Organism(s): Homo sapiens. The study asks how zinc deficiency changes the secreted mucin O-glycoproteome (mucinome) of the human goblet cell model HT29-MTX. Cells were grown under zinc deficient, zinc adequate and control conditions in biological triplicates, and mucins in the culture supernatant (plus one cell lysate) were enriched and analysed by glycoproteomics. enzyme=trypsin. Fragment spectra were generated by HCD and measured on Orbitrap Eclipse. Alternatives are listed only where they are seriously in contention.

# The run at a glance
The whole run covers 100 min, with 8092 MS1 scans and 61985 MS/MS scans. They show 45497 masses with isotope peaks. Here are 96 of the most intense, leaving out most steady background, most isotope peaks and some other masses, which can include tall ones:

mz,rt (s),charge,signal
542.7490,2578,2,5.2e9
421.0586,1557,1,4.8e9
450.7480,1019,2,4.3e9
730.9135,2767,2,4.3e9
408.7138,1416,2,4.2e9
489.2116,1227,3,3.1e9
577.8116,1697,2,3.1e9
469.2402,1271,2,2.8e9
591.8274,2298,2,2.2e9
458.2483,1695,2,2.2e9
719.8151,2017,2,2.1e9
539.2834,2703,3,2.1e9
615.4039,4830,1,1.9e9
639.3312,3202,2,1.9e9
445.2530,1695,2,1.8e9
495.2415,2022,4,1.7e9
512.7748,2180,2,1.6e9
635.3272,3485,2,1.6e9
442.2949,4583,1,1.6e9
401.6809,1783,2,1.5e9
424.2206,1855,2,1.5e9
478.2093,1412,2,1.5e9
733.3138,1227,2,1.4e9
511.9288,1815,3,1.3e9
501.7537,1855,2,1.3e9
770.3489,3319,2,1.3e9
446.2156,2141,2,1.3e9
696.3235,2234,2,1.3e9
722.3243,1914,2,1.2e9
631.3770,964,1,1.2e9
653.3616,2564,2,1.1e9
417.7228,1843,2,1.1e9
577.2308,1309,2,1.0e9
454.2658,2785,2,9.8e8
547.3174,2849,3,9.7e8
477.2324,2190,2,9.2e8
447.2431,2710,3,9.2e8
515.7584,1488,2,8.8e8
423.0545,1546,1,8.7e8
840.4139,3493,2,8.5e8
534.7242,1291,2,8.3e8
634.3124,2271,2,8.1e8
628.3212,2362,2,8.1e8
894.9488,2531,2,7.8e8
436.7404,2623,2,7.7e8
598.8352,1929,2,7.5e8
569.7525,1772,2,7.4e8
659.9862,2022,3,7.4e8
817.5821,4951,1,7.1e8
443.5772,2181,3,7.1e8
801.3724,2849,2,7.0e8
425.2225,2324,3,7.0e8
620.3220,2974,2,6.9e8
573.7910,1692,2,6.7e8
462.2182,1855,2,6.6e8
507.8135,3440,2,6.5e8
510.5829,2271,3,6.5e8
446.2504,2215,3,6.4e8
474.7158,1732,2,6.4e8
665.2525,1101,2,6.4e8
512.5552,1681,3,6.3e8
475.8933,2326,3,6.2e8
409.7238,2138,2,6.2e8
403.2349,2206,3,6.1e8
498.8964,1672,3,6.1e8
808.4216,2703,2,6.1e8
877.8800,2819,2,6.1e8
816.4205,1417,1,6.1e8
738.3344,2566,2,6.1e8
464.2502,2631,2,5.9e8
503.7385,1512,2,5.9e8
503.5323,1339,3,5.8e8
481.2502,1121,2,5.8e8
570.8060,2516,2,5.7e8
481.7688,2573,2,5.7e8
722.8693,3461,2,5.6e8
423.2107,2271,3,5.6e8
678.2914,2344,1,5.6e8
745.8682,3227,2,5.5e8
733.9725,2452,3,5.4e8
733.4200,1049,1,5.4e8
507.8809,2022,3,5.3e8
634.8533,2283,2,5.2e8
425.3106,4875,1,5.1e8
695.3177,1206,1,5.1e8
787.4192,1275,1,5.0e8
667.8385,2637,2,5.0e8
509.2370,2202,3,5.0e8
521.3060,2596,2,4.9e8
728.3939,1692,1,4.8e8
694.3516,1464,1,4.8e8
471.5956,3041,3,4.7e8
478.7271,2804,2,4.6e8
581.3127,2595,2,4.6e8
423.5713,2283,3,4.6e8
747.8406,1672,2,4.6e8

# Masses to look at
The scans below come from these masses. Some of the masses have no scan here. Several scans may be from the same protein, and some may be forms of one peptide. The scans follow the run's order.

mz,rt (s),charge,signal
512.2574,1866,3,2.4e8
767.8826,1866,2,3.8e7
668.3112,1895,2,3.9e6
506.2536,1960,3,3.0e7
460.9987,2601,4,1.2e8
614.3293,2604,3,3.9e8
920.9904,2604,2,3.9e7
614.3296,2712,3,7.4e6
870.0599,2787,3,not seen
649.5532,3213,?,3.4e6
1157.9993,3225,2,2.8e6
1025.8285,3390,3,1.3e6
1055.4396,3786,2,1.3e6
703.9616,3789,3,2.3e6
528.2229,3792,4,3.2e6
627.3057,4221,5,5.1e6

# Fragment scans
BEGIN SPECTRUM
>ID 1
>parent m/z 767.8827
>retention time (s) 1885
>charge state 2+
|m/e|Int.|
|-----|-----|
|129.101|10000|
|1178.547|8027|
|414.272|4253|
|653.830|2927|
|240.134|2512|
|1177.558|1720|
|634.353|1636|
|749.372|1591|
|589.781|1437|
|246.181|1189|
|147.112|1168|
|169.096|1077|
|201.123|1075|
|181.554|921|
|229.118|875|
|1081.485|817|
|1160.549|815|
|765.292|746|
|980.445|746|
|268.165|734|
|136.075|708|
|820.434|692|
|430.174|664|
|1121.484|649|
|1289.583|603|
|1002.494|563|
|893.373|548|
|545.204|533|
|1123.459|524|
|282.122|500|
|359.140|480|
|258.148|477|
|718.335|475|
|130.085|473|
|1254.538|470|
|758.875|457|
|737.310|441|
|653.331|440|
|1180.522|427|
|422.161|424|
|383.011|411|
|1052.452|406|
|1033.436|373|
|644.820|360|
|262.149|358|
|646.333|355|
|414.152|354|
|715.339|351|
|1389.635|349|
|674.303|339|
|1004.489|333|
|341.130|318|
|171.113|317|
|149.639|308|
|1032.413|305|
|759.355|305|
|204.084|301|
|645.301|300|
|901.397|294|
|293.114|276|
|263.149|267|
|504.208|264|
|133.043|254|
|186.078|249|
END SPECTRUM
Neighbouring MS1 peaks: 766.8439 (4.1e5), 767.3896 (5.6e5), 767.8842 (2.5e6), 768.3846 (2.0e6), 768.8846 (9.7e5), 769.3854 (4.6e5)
Best candidate: VEKPTC[Carbamidomethyl]AN[Deamidated]GYPAVK [99%]
Peak labels: 129.101: y1-H2O, 130.085: y1-NH3, 133.043: C(cam) immonium, 136.075: Y immonium, 147.112: y1, 169.096: PA internal, 171.113: AV internal, 201.123: a2, 229.118: b2, 246.181: y2, 268.165: PAV internal, 359.140: PTC[Carbamidomethyl] internal, 414.272: y4, 430.174: PTC[Carbamidomethyl]A internal, 545.204: PTC[Carbamidomethyl]AN[Deamidated] internal, 589.781: y11²⁺, 634.353: y6, 644.820: y12-H2O²⁺, 645.301: b12²⁺, 653.830: y12²⁺, 715.339: b6, 718.335: y13²⁺, 749.372: y7, 758.875: p-H2O²⁺, 759.355: p-NH3²⁺, 820.434: y8, 901.397: b8, 980.445: y9, 1081.485: y10, 1121.484: b10, 1160.549: y11-H2O, 1178.547: y11, 1289.583: b12

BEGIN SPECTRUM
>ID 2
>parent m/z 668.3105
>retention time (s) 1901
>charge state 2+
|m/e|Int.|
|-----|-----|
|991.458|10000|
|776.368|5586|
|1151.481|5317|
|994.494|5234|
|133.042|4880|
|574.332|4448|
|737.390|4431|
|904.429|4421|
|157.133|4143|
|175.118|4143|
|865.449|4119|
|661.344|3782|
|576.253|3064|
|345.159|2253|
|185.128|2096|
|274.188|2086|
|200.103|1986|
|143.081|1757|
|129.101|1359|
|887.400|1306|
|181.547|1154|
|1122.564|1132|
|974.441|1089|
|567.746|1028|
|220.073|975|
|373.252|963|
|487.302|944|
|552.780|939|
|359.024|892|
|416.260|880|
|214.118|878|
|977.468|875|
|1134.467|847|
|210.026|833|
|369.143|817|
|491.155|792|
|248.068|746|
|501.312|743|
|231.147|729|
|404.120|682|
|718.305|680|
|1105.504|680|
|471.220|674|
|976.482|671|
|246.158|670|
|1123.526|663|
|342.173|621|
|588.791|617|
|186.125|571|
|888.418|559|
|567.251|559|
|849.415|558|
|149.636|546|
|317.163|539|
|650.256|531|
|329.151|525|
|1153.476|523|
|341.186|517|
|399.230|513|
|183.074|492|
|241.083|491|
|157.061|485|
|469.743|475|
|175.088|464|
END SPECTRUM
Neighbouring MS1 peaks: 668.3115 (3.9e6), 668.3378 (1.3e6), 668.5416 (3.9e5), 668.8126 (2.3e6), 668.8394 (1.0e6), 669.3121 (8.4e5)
Best candidate: ALC[Carbamidomethyl]SQDC[Carbamidomethyl]QVVR [99%]
Peak labels: 133.042: C(cam) immonium, 157.133: a2, 175.118: y1, 185.128: b2, 220.073: C[Carbamidomethyl]S-CO internal, 248.068: C[Carbamidomethyl]S internal, 274.188: y2, 317.163: a3, 345.159: b3, 373.252: y3, 404.120: QDC[Carbamidomethyl] internal, 491.155: C[Carbamidomethyl]SQD internal, 501.312: y4, 567.251: y9-H2O²⁺, 567.746: y9-NH3²⁺, 576.253: y9²⁺, 661.344: y5, 776.368: y6, 887.400: y7-NH3, 904.429: y7, 974.441: y8-NH3, 991.458: y8, 1134.467: y9-NH3, 1151.481: y9

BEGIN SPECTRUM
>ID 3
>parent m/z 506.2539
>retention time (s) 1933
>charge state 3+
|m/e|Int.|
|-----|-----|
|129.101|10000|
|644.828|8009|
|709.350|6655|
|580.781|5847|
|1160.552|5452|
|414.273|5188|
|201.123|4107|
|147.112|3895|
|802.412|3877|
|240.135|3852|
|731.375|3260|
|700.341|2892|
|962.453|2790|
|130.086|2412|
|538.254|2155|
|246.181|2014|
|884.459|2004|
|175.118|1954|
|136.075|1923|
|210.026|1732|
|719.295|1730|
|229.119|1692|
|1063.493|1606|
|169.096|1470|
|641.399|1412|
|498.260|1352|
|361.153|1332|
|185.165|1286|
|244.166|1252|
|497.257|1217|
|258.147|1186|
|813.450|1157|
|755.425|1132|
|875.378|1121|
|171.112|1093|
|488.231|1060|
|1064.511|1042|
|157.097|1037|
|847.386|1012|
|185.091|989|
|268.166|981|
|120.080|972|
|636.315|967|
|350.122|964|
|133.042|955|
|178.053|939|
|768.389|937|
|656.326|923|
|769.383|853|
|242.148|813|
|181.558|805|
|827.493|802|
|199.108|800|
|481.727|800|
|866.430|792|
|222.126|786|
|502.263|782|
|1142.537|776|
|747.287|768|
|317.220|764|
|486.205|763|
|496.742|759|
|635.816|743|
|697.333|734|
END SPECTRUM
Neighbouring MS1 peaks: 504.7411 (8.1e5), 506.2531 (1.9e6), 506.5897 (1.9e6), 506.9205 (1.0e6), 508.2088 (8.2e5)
Against scan 1, this peptide measures about 18.01 Da lighter. The peaks in common include scan 1's b2, y1, y2 and y4. Moved by the same mass: that scan's y7 to 731.375, y8 to 802.412, y9 to 962.453, y10 to 1063.493, y11 to 1160.552.
Best candidate: VEKPTC[Carbamidomethyl]AN[Ammonia-loss]GYPAVK [70%]; or something unlisted [30%]
Peak labels: 129.101: y1-H2O, 130.086: y1-NH3, 133.042: C(cam) immonium, 136.075: Y immonium, 147.112: y1, 169.096: PA internal, 171.112: AV internal, 199.108: PT internal, 201.123: a2, 229.119: b2, 240.135: EK-H2O internal, 246.181: y2, 258.147: EK internal, 268.166: PAV internal, 317.220: y3, 414.273: y4, 481.727: y9²⁺, 580.781: y11²⁺, 635.816: y12-H2O²⁺, 636.315: y12-NH3²⁺, 644.828: y12²⁺, 697.333: b6-H2O, 700.341: y13-H2O²⁺, 709.350: y13²⁺, 731.375: y7, 768.389: b7-H2O, 802.412: y8, 962.453: y9, 1063.493: y10, 1142.537: y11-H2O, 1160.552: y11

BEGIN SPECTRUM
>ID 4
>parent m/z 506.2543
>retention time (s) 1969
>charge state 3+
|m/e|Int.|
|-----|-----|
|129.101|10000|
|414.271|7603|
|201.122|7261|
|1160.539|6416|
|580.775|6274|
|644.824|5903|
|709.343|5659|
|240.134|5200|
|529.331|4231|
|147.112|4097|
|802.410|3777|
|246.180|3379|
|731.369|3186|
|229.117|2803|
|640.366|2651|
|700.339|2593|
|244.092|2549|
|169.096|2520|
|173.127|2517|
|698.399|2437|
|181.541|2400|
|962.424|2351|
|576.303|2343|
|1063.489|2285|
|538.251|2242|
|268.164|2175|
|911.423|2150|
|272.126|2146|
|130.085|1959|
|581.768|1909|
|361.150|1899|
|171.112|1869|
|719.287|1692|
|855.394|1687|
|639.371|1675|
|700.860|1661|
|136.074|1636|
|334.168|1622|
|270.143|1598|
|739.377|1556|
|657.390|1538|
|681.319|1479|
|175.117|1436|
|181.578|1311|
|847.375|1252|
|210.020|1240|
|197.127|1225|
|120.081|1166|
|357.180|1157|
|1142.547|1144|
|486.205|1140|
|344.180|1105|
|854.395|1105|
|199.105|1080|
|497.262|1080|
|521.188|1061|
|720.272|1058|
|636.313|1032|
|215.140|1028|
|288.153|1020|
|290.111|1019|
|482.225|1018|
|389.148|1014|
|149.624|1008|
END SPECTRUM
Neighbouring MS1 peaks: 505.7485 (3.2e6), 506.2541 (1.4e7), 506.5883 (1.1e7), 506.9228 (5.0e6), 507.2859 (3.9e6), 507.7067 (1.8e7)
Relative to scan 1, the neutral mass is about 18.01 Da lighter. The peaks in common include that scan's b2, y1, y2 and y4. Moved by the same mass: scan 1's y7 to 731.369, y8 to 802.410, y9 to 962.424, y10 to 1063.489, y11 to 1160.539.
Best candidate: VEKPTC[Carbamidomethyl]AN[Ammonia-loss]GYPAVK [70%]; or something unlisted [30%]
Peak labels: 129.101: y1-H2O, 130.085: y1-NH3, 136.074: Y immonium, 147.112: y1, 169.096: PA internal, 171.112: AV internal, 201.122: a2, 229.117: b2, 246.180: y2, 268.164: PAV internal, 389.148: AN[Ammonia-loss]GY internal, 414.271: y4, 580.775: y11²⁺, 636.313: y12-NH3²⁺, 644.824: y12²⁺, 700.339: y13-H2O²⁺, 709.343: y13²⁺, 731.369: y7, 802.410: y8, 962.424: y9, 1063.489: y10, 1142.547: y11-H2O, 1160.539: y11

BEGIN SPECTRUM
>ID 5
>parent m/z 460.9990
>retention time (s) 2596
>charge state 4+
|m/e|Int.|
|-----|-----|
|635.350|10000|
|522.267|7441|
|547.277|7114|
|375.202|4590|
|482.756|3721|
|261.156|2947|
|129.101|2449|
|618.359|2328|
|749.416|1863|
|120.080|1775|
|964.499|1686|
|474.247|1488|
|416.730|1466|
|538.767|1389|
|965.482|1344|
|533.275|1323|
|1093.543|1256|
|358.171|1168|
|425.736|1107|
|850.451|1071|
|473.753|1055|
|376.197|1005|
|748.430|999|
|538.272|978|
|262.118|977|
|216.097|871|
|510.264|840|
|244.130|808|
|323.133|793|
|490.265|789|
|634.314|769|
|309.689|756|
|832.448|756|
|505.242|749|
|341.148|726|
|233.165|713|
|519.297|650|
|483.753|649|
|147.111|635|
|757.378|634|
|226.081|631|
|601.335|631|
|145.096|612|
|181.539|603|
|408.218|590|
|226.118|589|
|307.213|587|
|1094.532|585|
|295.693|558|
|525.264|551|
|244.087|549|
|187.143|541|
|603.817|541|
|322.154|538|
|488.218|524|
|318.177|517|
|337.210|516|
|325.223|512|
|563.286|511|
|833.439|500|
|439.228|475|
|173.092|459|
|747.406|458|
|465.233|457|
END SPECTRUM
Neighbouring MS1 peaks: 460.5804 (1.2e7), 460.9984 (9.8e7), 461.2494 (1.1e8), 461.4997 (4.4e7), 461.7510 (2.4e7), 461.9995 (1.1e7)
Best candidate: KPVHGVMTNEIIFNNK [99%]
Peak labels: 120.080: F immonium, 129.101: y1-H2O, 147.111: y1, 216.097: TN internal, 244.130: y2-NH3, 261.156: y2, 262.118: FN internal, 307.213: b3-H2O, 309.689: b6²⁺, 318.177: y5²⁺, 325.223: b3, 358.171: y3-NH3, 375.202: y3, 416.730: b8-H2O²⁺, 425.736: b8²⁺, 473.753: b9-H2O²⁺, 474.247: b9-NH3²⁺, 482.756: b9²⁺, 505.242: y4-NH3, 519.297: b5, 522.267: y4, 538.272: b10-H2O²⁺, 538.767: b10-NH3²⁺, 547.277: b10²⁺, 601.335: b6-NH3, 603.817: b11²⁺, 635.350: y5, 748.430: y6, 749.416: b7, 832.448: b8-H2O, 833.439: b8-NH3, 850.451: b8, 964.499: b9, 1093.543: b10

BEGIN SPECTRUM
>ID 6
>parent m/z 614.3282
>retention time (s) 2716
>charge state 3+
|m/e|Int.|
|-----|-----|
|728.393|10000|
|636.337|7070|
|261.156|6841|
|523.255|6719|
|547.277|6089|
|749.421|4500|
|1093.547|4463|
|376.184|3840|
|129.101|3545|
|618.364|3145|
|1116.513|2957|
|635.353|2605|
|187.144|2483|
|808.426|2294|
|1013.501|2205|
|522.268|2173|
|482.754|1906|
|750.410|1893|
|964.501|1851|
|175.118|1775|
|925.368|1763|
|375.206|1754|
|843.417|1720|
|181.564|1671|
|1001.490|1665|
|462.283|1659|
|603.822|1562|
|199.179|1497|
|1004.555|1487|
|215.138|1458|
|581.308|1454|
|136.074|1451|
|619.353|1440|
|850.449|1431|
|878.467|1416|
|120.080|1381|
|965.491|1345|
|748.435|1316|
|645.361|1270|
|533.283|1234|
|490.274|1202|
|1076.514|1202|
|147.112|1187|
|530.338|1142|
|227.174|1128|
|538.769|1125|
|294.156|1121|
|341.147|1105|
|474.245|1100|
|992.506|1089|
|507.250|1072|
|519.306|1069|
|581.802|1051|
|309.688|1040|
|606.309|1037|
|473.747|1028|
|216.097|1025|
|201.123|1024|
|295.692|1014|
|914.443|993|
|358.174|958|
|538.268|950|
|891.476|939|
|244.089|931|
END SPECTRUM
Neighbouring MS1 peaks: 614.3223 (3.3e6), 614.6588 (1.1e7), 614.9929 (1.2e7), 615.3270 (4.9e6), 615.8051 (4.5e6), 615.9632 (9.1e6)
The same neutral mass as scan 5, in a different charge state, but 2 min later. The peaks in common include scan 5's b10, b10²⁺, b11²⁺, y1, y2, y4, y5 and y6.
Best candidate: KPVHGVMTNEIIFNNK [99%]
Peak labels: 120.080: F immonium, 129.101: y1-H2O, 147.112: y1, 199.179: II-CO internal, 216.097: TN internal, 227.174: II internal, 261.156: y2, 294.156: VHG internal, 309.688: b6²⁺, 358.174: y3-NH3, 375.206: b7²⁺, 462.283: b4, 473.747: b9-H2O²⁺, 474.245: b9-NH3²⁺, 482.754: b9²⁺, 490.274: PVHGV internal, 519.306: b5, 522.268: y4, 538.268: b10-H2O²⁺, 538.769: b10-NH3²⁺, 547.277: b10²⁺, 603.822: b11²⁺, 618.364: b6, 635.353: y5, 748.435: y6, 749.421: b7, 808.426: y14²⁺, 850.449: b8, 964.501: b9, 1076.514: b10-NH3, 1093.547: b10

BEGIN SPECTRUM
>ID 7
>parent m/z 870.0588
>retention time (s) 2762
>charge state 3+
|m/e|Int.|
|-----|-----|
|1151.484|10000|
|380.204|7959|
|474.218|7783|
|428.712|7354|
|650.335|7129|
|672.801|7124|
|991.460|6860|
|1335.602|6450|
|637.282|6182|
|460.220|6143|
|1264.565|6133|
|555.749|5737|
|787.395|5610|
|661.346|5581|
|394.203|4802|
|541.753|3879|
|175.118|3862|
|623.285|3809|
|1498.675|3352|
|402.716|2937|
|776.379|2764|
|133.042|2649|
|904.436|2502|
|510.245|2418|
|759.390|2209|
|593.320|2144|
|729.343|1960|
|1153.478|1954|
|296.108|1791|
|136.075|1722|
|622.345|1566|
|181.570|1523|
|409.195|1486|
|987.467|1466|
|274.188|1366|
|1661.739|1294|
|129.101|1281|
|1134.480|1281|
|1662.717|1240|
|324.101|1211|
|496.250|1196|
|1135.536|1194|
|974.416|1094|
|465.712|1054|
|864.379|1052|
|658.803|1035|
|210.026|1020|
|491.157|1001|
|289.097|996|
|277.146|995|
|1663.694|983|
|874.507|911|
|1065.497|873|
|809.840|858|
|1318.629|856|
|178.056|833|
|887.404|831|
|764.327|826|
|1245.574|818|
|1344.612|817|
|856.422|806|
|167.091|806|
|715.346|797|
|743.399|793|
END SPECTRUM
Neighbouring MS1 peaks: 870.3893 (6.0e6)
Against scan 2, this peptide measures about 1272.55 Da heavier. Shared peaks include scan 2's y1, y2, y5, y6, y7, y8 and y9.
Best candidate: HRDLAGHC[Carbamidomethyl]YYALC[Carbamidomethyl]SQDC[Carbamidomethyl]QVVR [99%]
Peak labels: 133.042: C(cam) immonium, 136.075: Y immonium, 175.118: y1, 274.188: y2, 277.146: b2-NH3, 289.097: C[Carbamidomethyl]Q internal, 296.108: C[Carbamidomethyl]Y-CO internal, 324.101: C[Carbamidomethyl]Y internal, 394.203: b7²⁺, 409.195: b3, 465.712: b8-NH3²⁺, 474.218: b8²⁺, 491.157: C[Carbamidomethyl]SQD internal, 555.749: b9²⁺, 593.320: b5, 622.345: a6, 637.282: b10²⁺, 650.335: b6, 661.346: y5, 672.801: b11²⁺, 729.343: b12²⁺, 776.379: y6, 787.395: b7, 864.379: p-NH3³⁺, 887.404: y7-NH3, 904.436: y7, 974.416: b16²⁺, 991.460: y8, 1134.480: y9-NH3, 1151.484: y9, 1264.565: y10, 1335.602: y11, 1344.612: b11, 1498.675: y12, 1661.739: y13

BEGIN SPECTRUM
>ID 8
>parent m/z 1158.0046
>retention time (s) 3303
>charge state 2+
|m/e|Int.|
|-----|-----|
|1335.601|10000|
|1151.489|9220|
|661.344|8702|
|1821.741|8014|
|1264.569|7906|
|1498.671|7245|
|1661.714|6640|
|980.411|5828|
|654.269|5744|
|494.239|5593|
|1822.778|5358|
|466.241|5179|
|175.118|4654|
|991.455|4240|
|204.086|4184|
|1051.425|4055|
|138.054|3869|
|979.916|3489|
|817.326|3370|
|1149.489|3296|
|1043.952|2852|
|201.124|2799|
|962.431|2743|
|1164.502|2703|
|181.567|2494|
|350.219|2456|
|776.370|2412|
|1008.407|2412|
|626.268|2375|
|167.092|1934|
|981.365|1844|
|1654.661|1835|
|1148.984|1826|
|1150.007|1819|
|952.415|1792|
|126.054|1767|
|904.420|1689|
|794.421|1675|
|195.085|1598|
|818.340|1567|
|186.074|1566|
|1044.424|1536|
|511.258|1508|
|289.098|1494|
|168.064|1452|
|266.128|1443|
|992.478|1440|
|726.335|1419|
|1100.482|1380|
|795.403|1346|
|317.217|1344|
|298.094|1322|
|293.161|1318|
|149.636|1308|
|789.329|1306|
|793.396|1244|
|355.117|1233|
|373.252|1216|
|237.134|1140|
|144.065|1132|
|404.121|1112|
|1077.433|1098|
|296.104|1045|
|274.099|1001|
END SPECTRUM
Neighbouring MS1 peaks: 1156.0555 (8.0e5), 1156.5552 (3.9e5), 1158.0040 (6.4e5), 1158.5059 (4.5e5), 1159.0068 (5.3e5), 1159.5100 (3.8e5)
Compared with scan 7, this peptide measures about 293.16 Da lighter. The peaks in common include scan 7's y6, y7, y8, y9, y10, y11, y12 and y13. Moved by the same mass: that scan's b7 to 494.239 (b5 here).
Best candidate: DLAGHC[Carbamidomethyl]YYALC[Carbamidomethyl]SQDC[Carbamidomethyl]QVVR [99%]
Peak labels: 167.092: GH-CO internal, 175.118: y1, 195.085: GH internal, 201.124: a2, 298.094: HC[Carbamidomethyl] internal, 355.117: GHC[Carbamidomethyl] internal, 373.252: y3, 404.121: QDC[Carbamidomethyl] internal, 466.241: a5, 494.239: b5, 626.268: a6, 654.269: b6, 661.344: y5, 776.370: y6, 789.329: a7, 817.326: b7, 904.420: y7, 979.916: y15²⁺, 980.411: b8, 991.455: y8, 1043.952: y17²⁺, 1051.425: b9, 1100.482: y18²⁺, 1148.984: p-H2O²⁺, 1149.489: p-NH3²⁺, 1151.489: y9, 1164.502: b10, 1264.569: y10, 1335.601: y11, 1498.671: y12, 1654.661: b14, 1661.714: y13, 1821.741: y14

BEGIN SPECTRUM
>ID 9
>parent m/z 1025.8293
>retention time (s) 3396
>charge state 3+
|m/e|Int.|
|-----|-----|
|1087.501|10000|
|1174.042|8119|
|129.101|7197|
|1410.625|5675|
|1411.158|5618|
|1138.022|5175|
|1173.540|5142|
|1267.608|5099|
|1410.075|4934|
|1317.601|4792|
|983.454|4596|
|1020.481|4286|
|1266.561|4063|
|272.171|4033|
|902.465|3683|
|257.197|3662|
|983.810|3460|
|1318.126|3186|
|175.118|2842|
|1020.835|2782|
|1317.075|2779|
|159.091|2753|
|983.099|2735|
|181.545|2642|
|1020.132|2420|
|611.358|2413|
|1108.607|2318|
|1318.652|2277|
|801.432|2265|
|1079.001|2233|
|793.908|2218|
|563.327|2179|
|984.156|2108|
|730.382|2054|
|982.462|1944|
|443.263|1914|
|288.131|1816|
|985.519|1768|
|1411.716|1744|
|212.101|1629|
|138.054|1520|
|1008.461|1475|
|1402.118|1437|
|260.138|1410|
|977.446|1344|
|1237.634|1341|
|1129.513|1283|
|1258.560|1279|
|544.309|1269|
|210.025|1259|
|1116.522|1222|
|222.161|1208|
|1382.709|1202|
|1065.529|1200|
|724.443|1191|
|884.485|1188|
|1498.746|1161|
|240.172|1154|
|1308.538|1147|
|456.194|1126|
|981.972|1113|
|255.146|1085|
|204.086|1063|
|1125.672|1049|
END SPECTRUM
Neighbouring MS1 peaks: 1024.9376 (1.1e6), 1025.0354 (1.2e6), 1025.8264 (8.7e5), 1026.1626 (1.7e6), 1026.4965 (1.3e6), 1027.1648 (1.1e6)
Best candidate: KKGETWATPNC[Carbamidomethyl]SEATC[Carbamidomethyl]EGNNVISLRPR [90%]
Peak labels: 129.101: b2²⁺, 159.091: W immonium, 175.118: y1, 212.101: PN internal, 240.172: b2-NH3, 255.146: y2-NH3, 257.197: b2, 260.138: TW-CO internal, 272.171: y2, 288.131: TW internal, 443.263: b4, 544.309: b5, 563.327: y10²⁺, 611.358: y5-NH3, 724.443: y6-NH3, 730.382: b6, 793.908: y14²⁺, 801.432: b7, 902.465: b8, 981.972: y17²⁺, 1079.001: y19-NH3²⁺, 1087.501: y19²⁺, 1108.607: y10-NH3, 1129.513: y20-NH3²⁺, 1138.022: y20²⁺, 1173.540: y21²⁺, 1174.042: y21²⁺ isotope, 1498.746: y13-NH3

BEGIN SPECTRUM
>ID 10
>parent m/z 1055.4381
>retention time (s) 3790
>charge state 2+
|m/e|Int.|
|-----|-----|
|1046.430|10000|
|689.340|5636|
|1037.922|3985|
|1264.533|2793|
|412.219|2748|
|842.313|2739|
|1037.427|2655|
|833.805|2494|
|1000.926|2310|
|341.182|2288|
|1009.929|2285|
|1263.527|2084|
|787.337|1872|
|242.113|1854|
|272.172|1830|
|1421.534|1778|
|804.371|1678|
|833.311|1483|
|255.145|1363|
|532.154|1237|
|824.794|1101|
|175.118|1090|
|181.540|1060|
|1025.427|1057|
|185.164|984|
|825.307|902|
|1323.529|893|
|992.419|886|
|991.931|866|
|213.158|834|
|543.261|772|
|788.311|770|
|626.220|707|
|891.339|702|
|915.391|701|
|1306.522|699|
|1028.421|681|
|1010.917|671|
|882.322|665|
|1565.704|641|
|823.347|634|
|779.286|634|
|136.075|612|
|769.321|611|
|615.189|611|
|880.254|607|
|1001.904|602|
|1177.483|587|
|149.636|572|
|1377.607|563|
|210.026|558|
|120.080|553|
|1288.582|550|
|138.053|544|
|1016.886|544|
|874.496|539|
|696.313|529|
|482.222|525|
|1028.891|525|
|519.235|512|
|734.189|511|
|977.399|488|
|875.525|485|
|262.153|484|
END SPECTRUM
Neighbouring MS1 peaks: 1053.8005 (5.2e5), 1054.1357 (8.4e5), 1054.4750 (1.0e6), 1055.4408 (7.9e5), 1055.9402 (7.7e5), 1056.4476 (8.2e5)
Best candidate: VLVDNYFC[Carbamidomethyl]GAEDGLSC[Carbamidomethyl]PR with a calcium ion in place of two protons (+37.947 Da); the site is not settled [40%]; or something unlisted [60%]
Peak labels: 120.080: F immonium, 136.075: Y immonium, 175.118: y1, 185.164: a2, 213.158: b2, 255.145: y2-NH3, 272.172: y2, 519.235: y4, 689.340: y6, 787.337: y7-NH3, 804.371: y7, 823.347: y14²⁺, 915.391: y8-H2O, 1046.430: p-H2O²⁺, 1177.483: b10, 1306.522: b11, 1421.534: b12

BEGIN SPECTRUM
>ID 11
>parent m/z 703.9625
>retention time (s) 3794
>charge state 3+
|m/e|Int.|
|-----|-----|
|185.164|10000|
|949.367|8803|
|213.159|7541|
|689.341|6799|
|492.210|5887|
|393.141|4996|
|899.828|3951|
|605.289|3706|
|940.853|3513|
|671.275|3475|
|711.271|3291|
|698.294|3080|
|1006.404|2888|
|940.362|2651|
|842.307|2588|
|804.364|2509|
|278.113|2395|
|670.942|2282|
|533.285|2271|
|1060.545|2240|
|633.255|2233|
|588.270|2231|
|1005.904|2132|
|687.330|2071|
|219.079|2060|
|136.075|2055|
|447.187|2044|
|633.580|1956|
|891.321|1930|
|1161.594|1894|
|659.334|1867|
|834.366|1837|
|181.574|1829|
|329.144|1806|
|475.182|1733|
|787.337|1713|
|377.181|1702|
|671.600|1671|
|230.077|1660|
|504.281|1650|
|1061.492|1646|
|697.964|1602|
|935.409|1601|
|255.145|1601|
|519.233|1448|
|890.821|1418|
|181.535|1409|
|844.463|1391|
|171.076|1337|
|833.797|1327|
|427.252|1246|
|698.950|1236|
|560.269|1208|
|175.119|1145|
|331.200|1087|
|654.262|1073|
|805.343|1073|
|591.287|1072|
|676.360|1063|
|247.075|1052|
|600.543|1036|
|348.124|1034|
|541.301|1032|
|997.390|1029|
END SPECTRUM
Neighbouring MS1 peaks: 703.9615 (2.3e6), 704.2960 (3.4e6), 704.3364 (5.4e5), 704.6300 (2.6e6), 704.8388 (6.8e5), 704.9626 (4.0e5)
Best candidate: VLVDNYFC[Carbamidomethyl]GAEDGLSC[Carbamidomethyl]PR + a potassium ion in place of a proton (+37.956 Da) (site open) [90%]
Peak labels: 136.075: Y immonium, 175.119: y1, 185.164: a2, 213.159: b2, 230.077: DN internal, 255.145: y2-NH3, 278.113: NY internal, 329.144: VDN internal, 393.141: DNY internal, 427.252: b4, 492.210: VDNY internal, 519.233: y4, 541.301: b5, 670.942: y17³⁺, 671.275: y17³⁺ isotope, 687.330: b6-NH3, 689.341: y6, 697.964: p-H2O³⁺, 698.294: p-NH3³⁺, 833.797: y14-NH3²⁺, 842.307: y7, 890.821: y15-H2O²⁺, 891.321: y15-NH3²⁺, 899.828: y15²⁺, 940.362: y16-H2O²⁺, 940.853: y16-NH3²⁺, 949.367: y16²⁺, 997.390: y17-NH3²⁺, 1005.904: y17²⁺, 1006.404: y17²⁺ isotope

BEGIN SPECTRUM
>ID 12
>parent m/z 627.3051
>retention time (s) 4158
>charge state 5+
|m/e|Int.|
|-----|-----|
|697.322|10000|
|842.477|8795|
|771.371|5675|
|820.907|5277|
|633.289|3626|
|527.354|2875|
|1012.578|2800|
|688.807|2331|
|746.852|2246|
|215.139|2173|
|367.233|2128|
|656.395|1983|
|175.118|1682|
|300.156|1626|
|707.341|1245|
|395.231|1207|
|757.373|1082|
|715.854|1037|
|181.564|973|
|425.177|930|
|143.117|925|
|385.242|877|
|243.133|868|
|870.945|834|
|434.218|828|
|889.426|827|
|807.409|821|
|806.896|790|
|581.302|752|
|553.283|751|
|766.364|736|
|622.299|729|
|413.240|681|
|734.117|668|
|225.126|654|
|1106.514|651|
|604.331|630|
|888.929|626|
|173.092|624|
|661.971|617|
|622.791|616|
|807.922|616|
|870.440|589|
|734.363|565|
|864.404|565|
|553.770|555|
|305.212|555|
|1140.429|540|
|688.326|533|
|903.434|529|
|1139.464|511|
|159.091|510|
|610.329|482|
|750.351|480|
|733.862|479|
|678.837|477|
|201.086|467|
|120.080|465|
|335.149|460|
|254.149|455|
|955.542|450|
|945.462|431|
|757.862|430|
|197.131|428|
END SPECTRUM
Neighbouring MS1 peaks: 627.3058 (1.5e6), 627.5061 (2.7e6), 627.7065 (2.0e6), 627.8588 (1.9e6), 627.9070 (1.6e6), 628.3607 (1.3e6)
Best candidate: AESHPEVNIEHLGQVVQC[Carbamidomethyl]SREEGLVC[Carbamidomethyl]R [99%]
Peak labels: 173.092: a2, 175.118: y1, 201.086: b2, 335.149: y2, 425.177: b4, 434.218: y3, 553.283: y9²⁺, 553.770: b10²⁺, 604.331: y5, 622.299: b11²⁺, 633.289: y10²⁺, 678.837: b12²⁺, 688.326: y11-H2O²⁺, 688.807: y11-NH3²⁺, 697.322: y11²⁺, 707.341: b13²⁺, 746.852: y12²⁺, 750.351: b7, 771.371: b14²⁺, 820.907: b15²⁺, 870.440: b16²⁺, 870.945: b16²⁺ isotope, 888.929: y15²⁺, 889.426: y15²⁺ isotope, 903.434: y23³⁺, 945.462: y16²⁺, 1106.514: b10
Probable second peptide in the scan: ELGIWEPLAVK, charge 2, m/z 627.86; its peaks: 243.133: b2, 300.156: b3, 413.240: b4, 527.354: y5, 656.395: y6, 842.477: y7, 1012.578: y9

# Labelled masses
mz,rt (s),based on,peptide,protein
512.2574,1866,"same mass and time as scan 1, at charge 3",VEKPTC[Carbamidomethyl]AN[Deamidated]GYPAVK,MUC5AC
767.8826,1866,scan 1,VEKPTC[Carbamidomethyl]AN[Deamidated]GYPAVK,MUC5AC
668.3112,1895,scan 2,ALC[Carbamidomethyl]SQDC[Carbamidomethyl]QVVR,MUC5AC
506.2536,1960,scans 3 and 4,VEKPTC[Carbamidomethyl]AN[Ammonia-loss]GYPAVK (uncertain),"MUC5AC, if the peptide is right"
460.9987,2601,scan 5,KPVHGVMTNEIIFNNK,MUC5AC
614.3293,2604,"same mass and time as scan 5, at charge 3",KPVHGVMTNEIIFNNK,MUC5AC
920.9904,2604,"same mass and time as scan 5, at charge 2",KPVHGVMTNEIIFNNK,MUC5AC
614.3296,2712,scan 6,KPVHGVMTNEIIFNNK,MUC5AC
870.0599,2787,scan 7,HRDLAGHC[Carbamidomethyl]YYALC[Carbamidomethyl]SQDC[Carbamidomethyl]QVVR,MUC5AC
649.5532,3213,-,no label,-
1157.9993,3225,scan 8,DLAGHC[Carbamidomethyl]YYALC[Carbamidomethyl]SQDC[Carbamidomethyl]QVVR,MUC5AC
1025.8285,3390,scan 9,KKGETWATPNC[Carbamidomethyl]SEATC[Carbamidomethyl]EGNNVISLRPR,MUC5AC
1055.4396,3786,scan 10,VLVDNYFC[Carbamidomethyl]GAEDGLSC[Carbamidomethyl]PR with a calcium ion in place of two protons (+37.947 Da); the site is not settled (only a guess),"MUC5AC, if the peptide is right"
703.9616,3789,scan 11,VLVDNYFC[Carbamidomethyl]GAEDGLSC[Carbamidomethyl]PR + a potassium ion in place of a proton (+37.956 Da) (site open),MUC5AC
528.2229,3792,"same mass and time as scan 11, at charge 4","VLVDNYFC[Carbamidomethyl]GAEDGLSC[Carbamidomethyl]PR and a potassium ion in place of a proton (+37.956 Da), position not fixed by the fragments",MUC5AC
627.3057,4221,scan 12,AESHPEVNIEHLGQVVQC[Carbamidomethyl]SREEGLVC[Carbamidomethyl]R,MUC5AC

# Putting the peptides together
- Scans 1, 2, 5, 6, 7, 8, 9, 11 and 12: 8 peptides of Mucin-5AC (MUC5AC, P98088). These scans cover residues 4678-4704, 4800-4820, 4860-4886, 4891-4904, 4960-4977 and 4993-5008 of its 5654 residues. Scans 3, 4 and 10 may belong here too.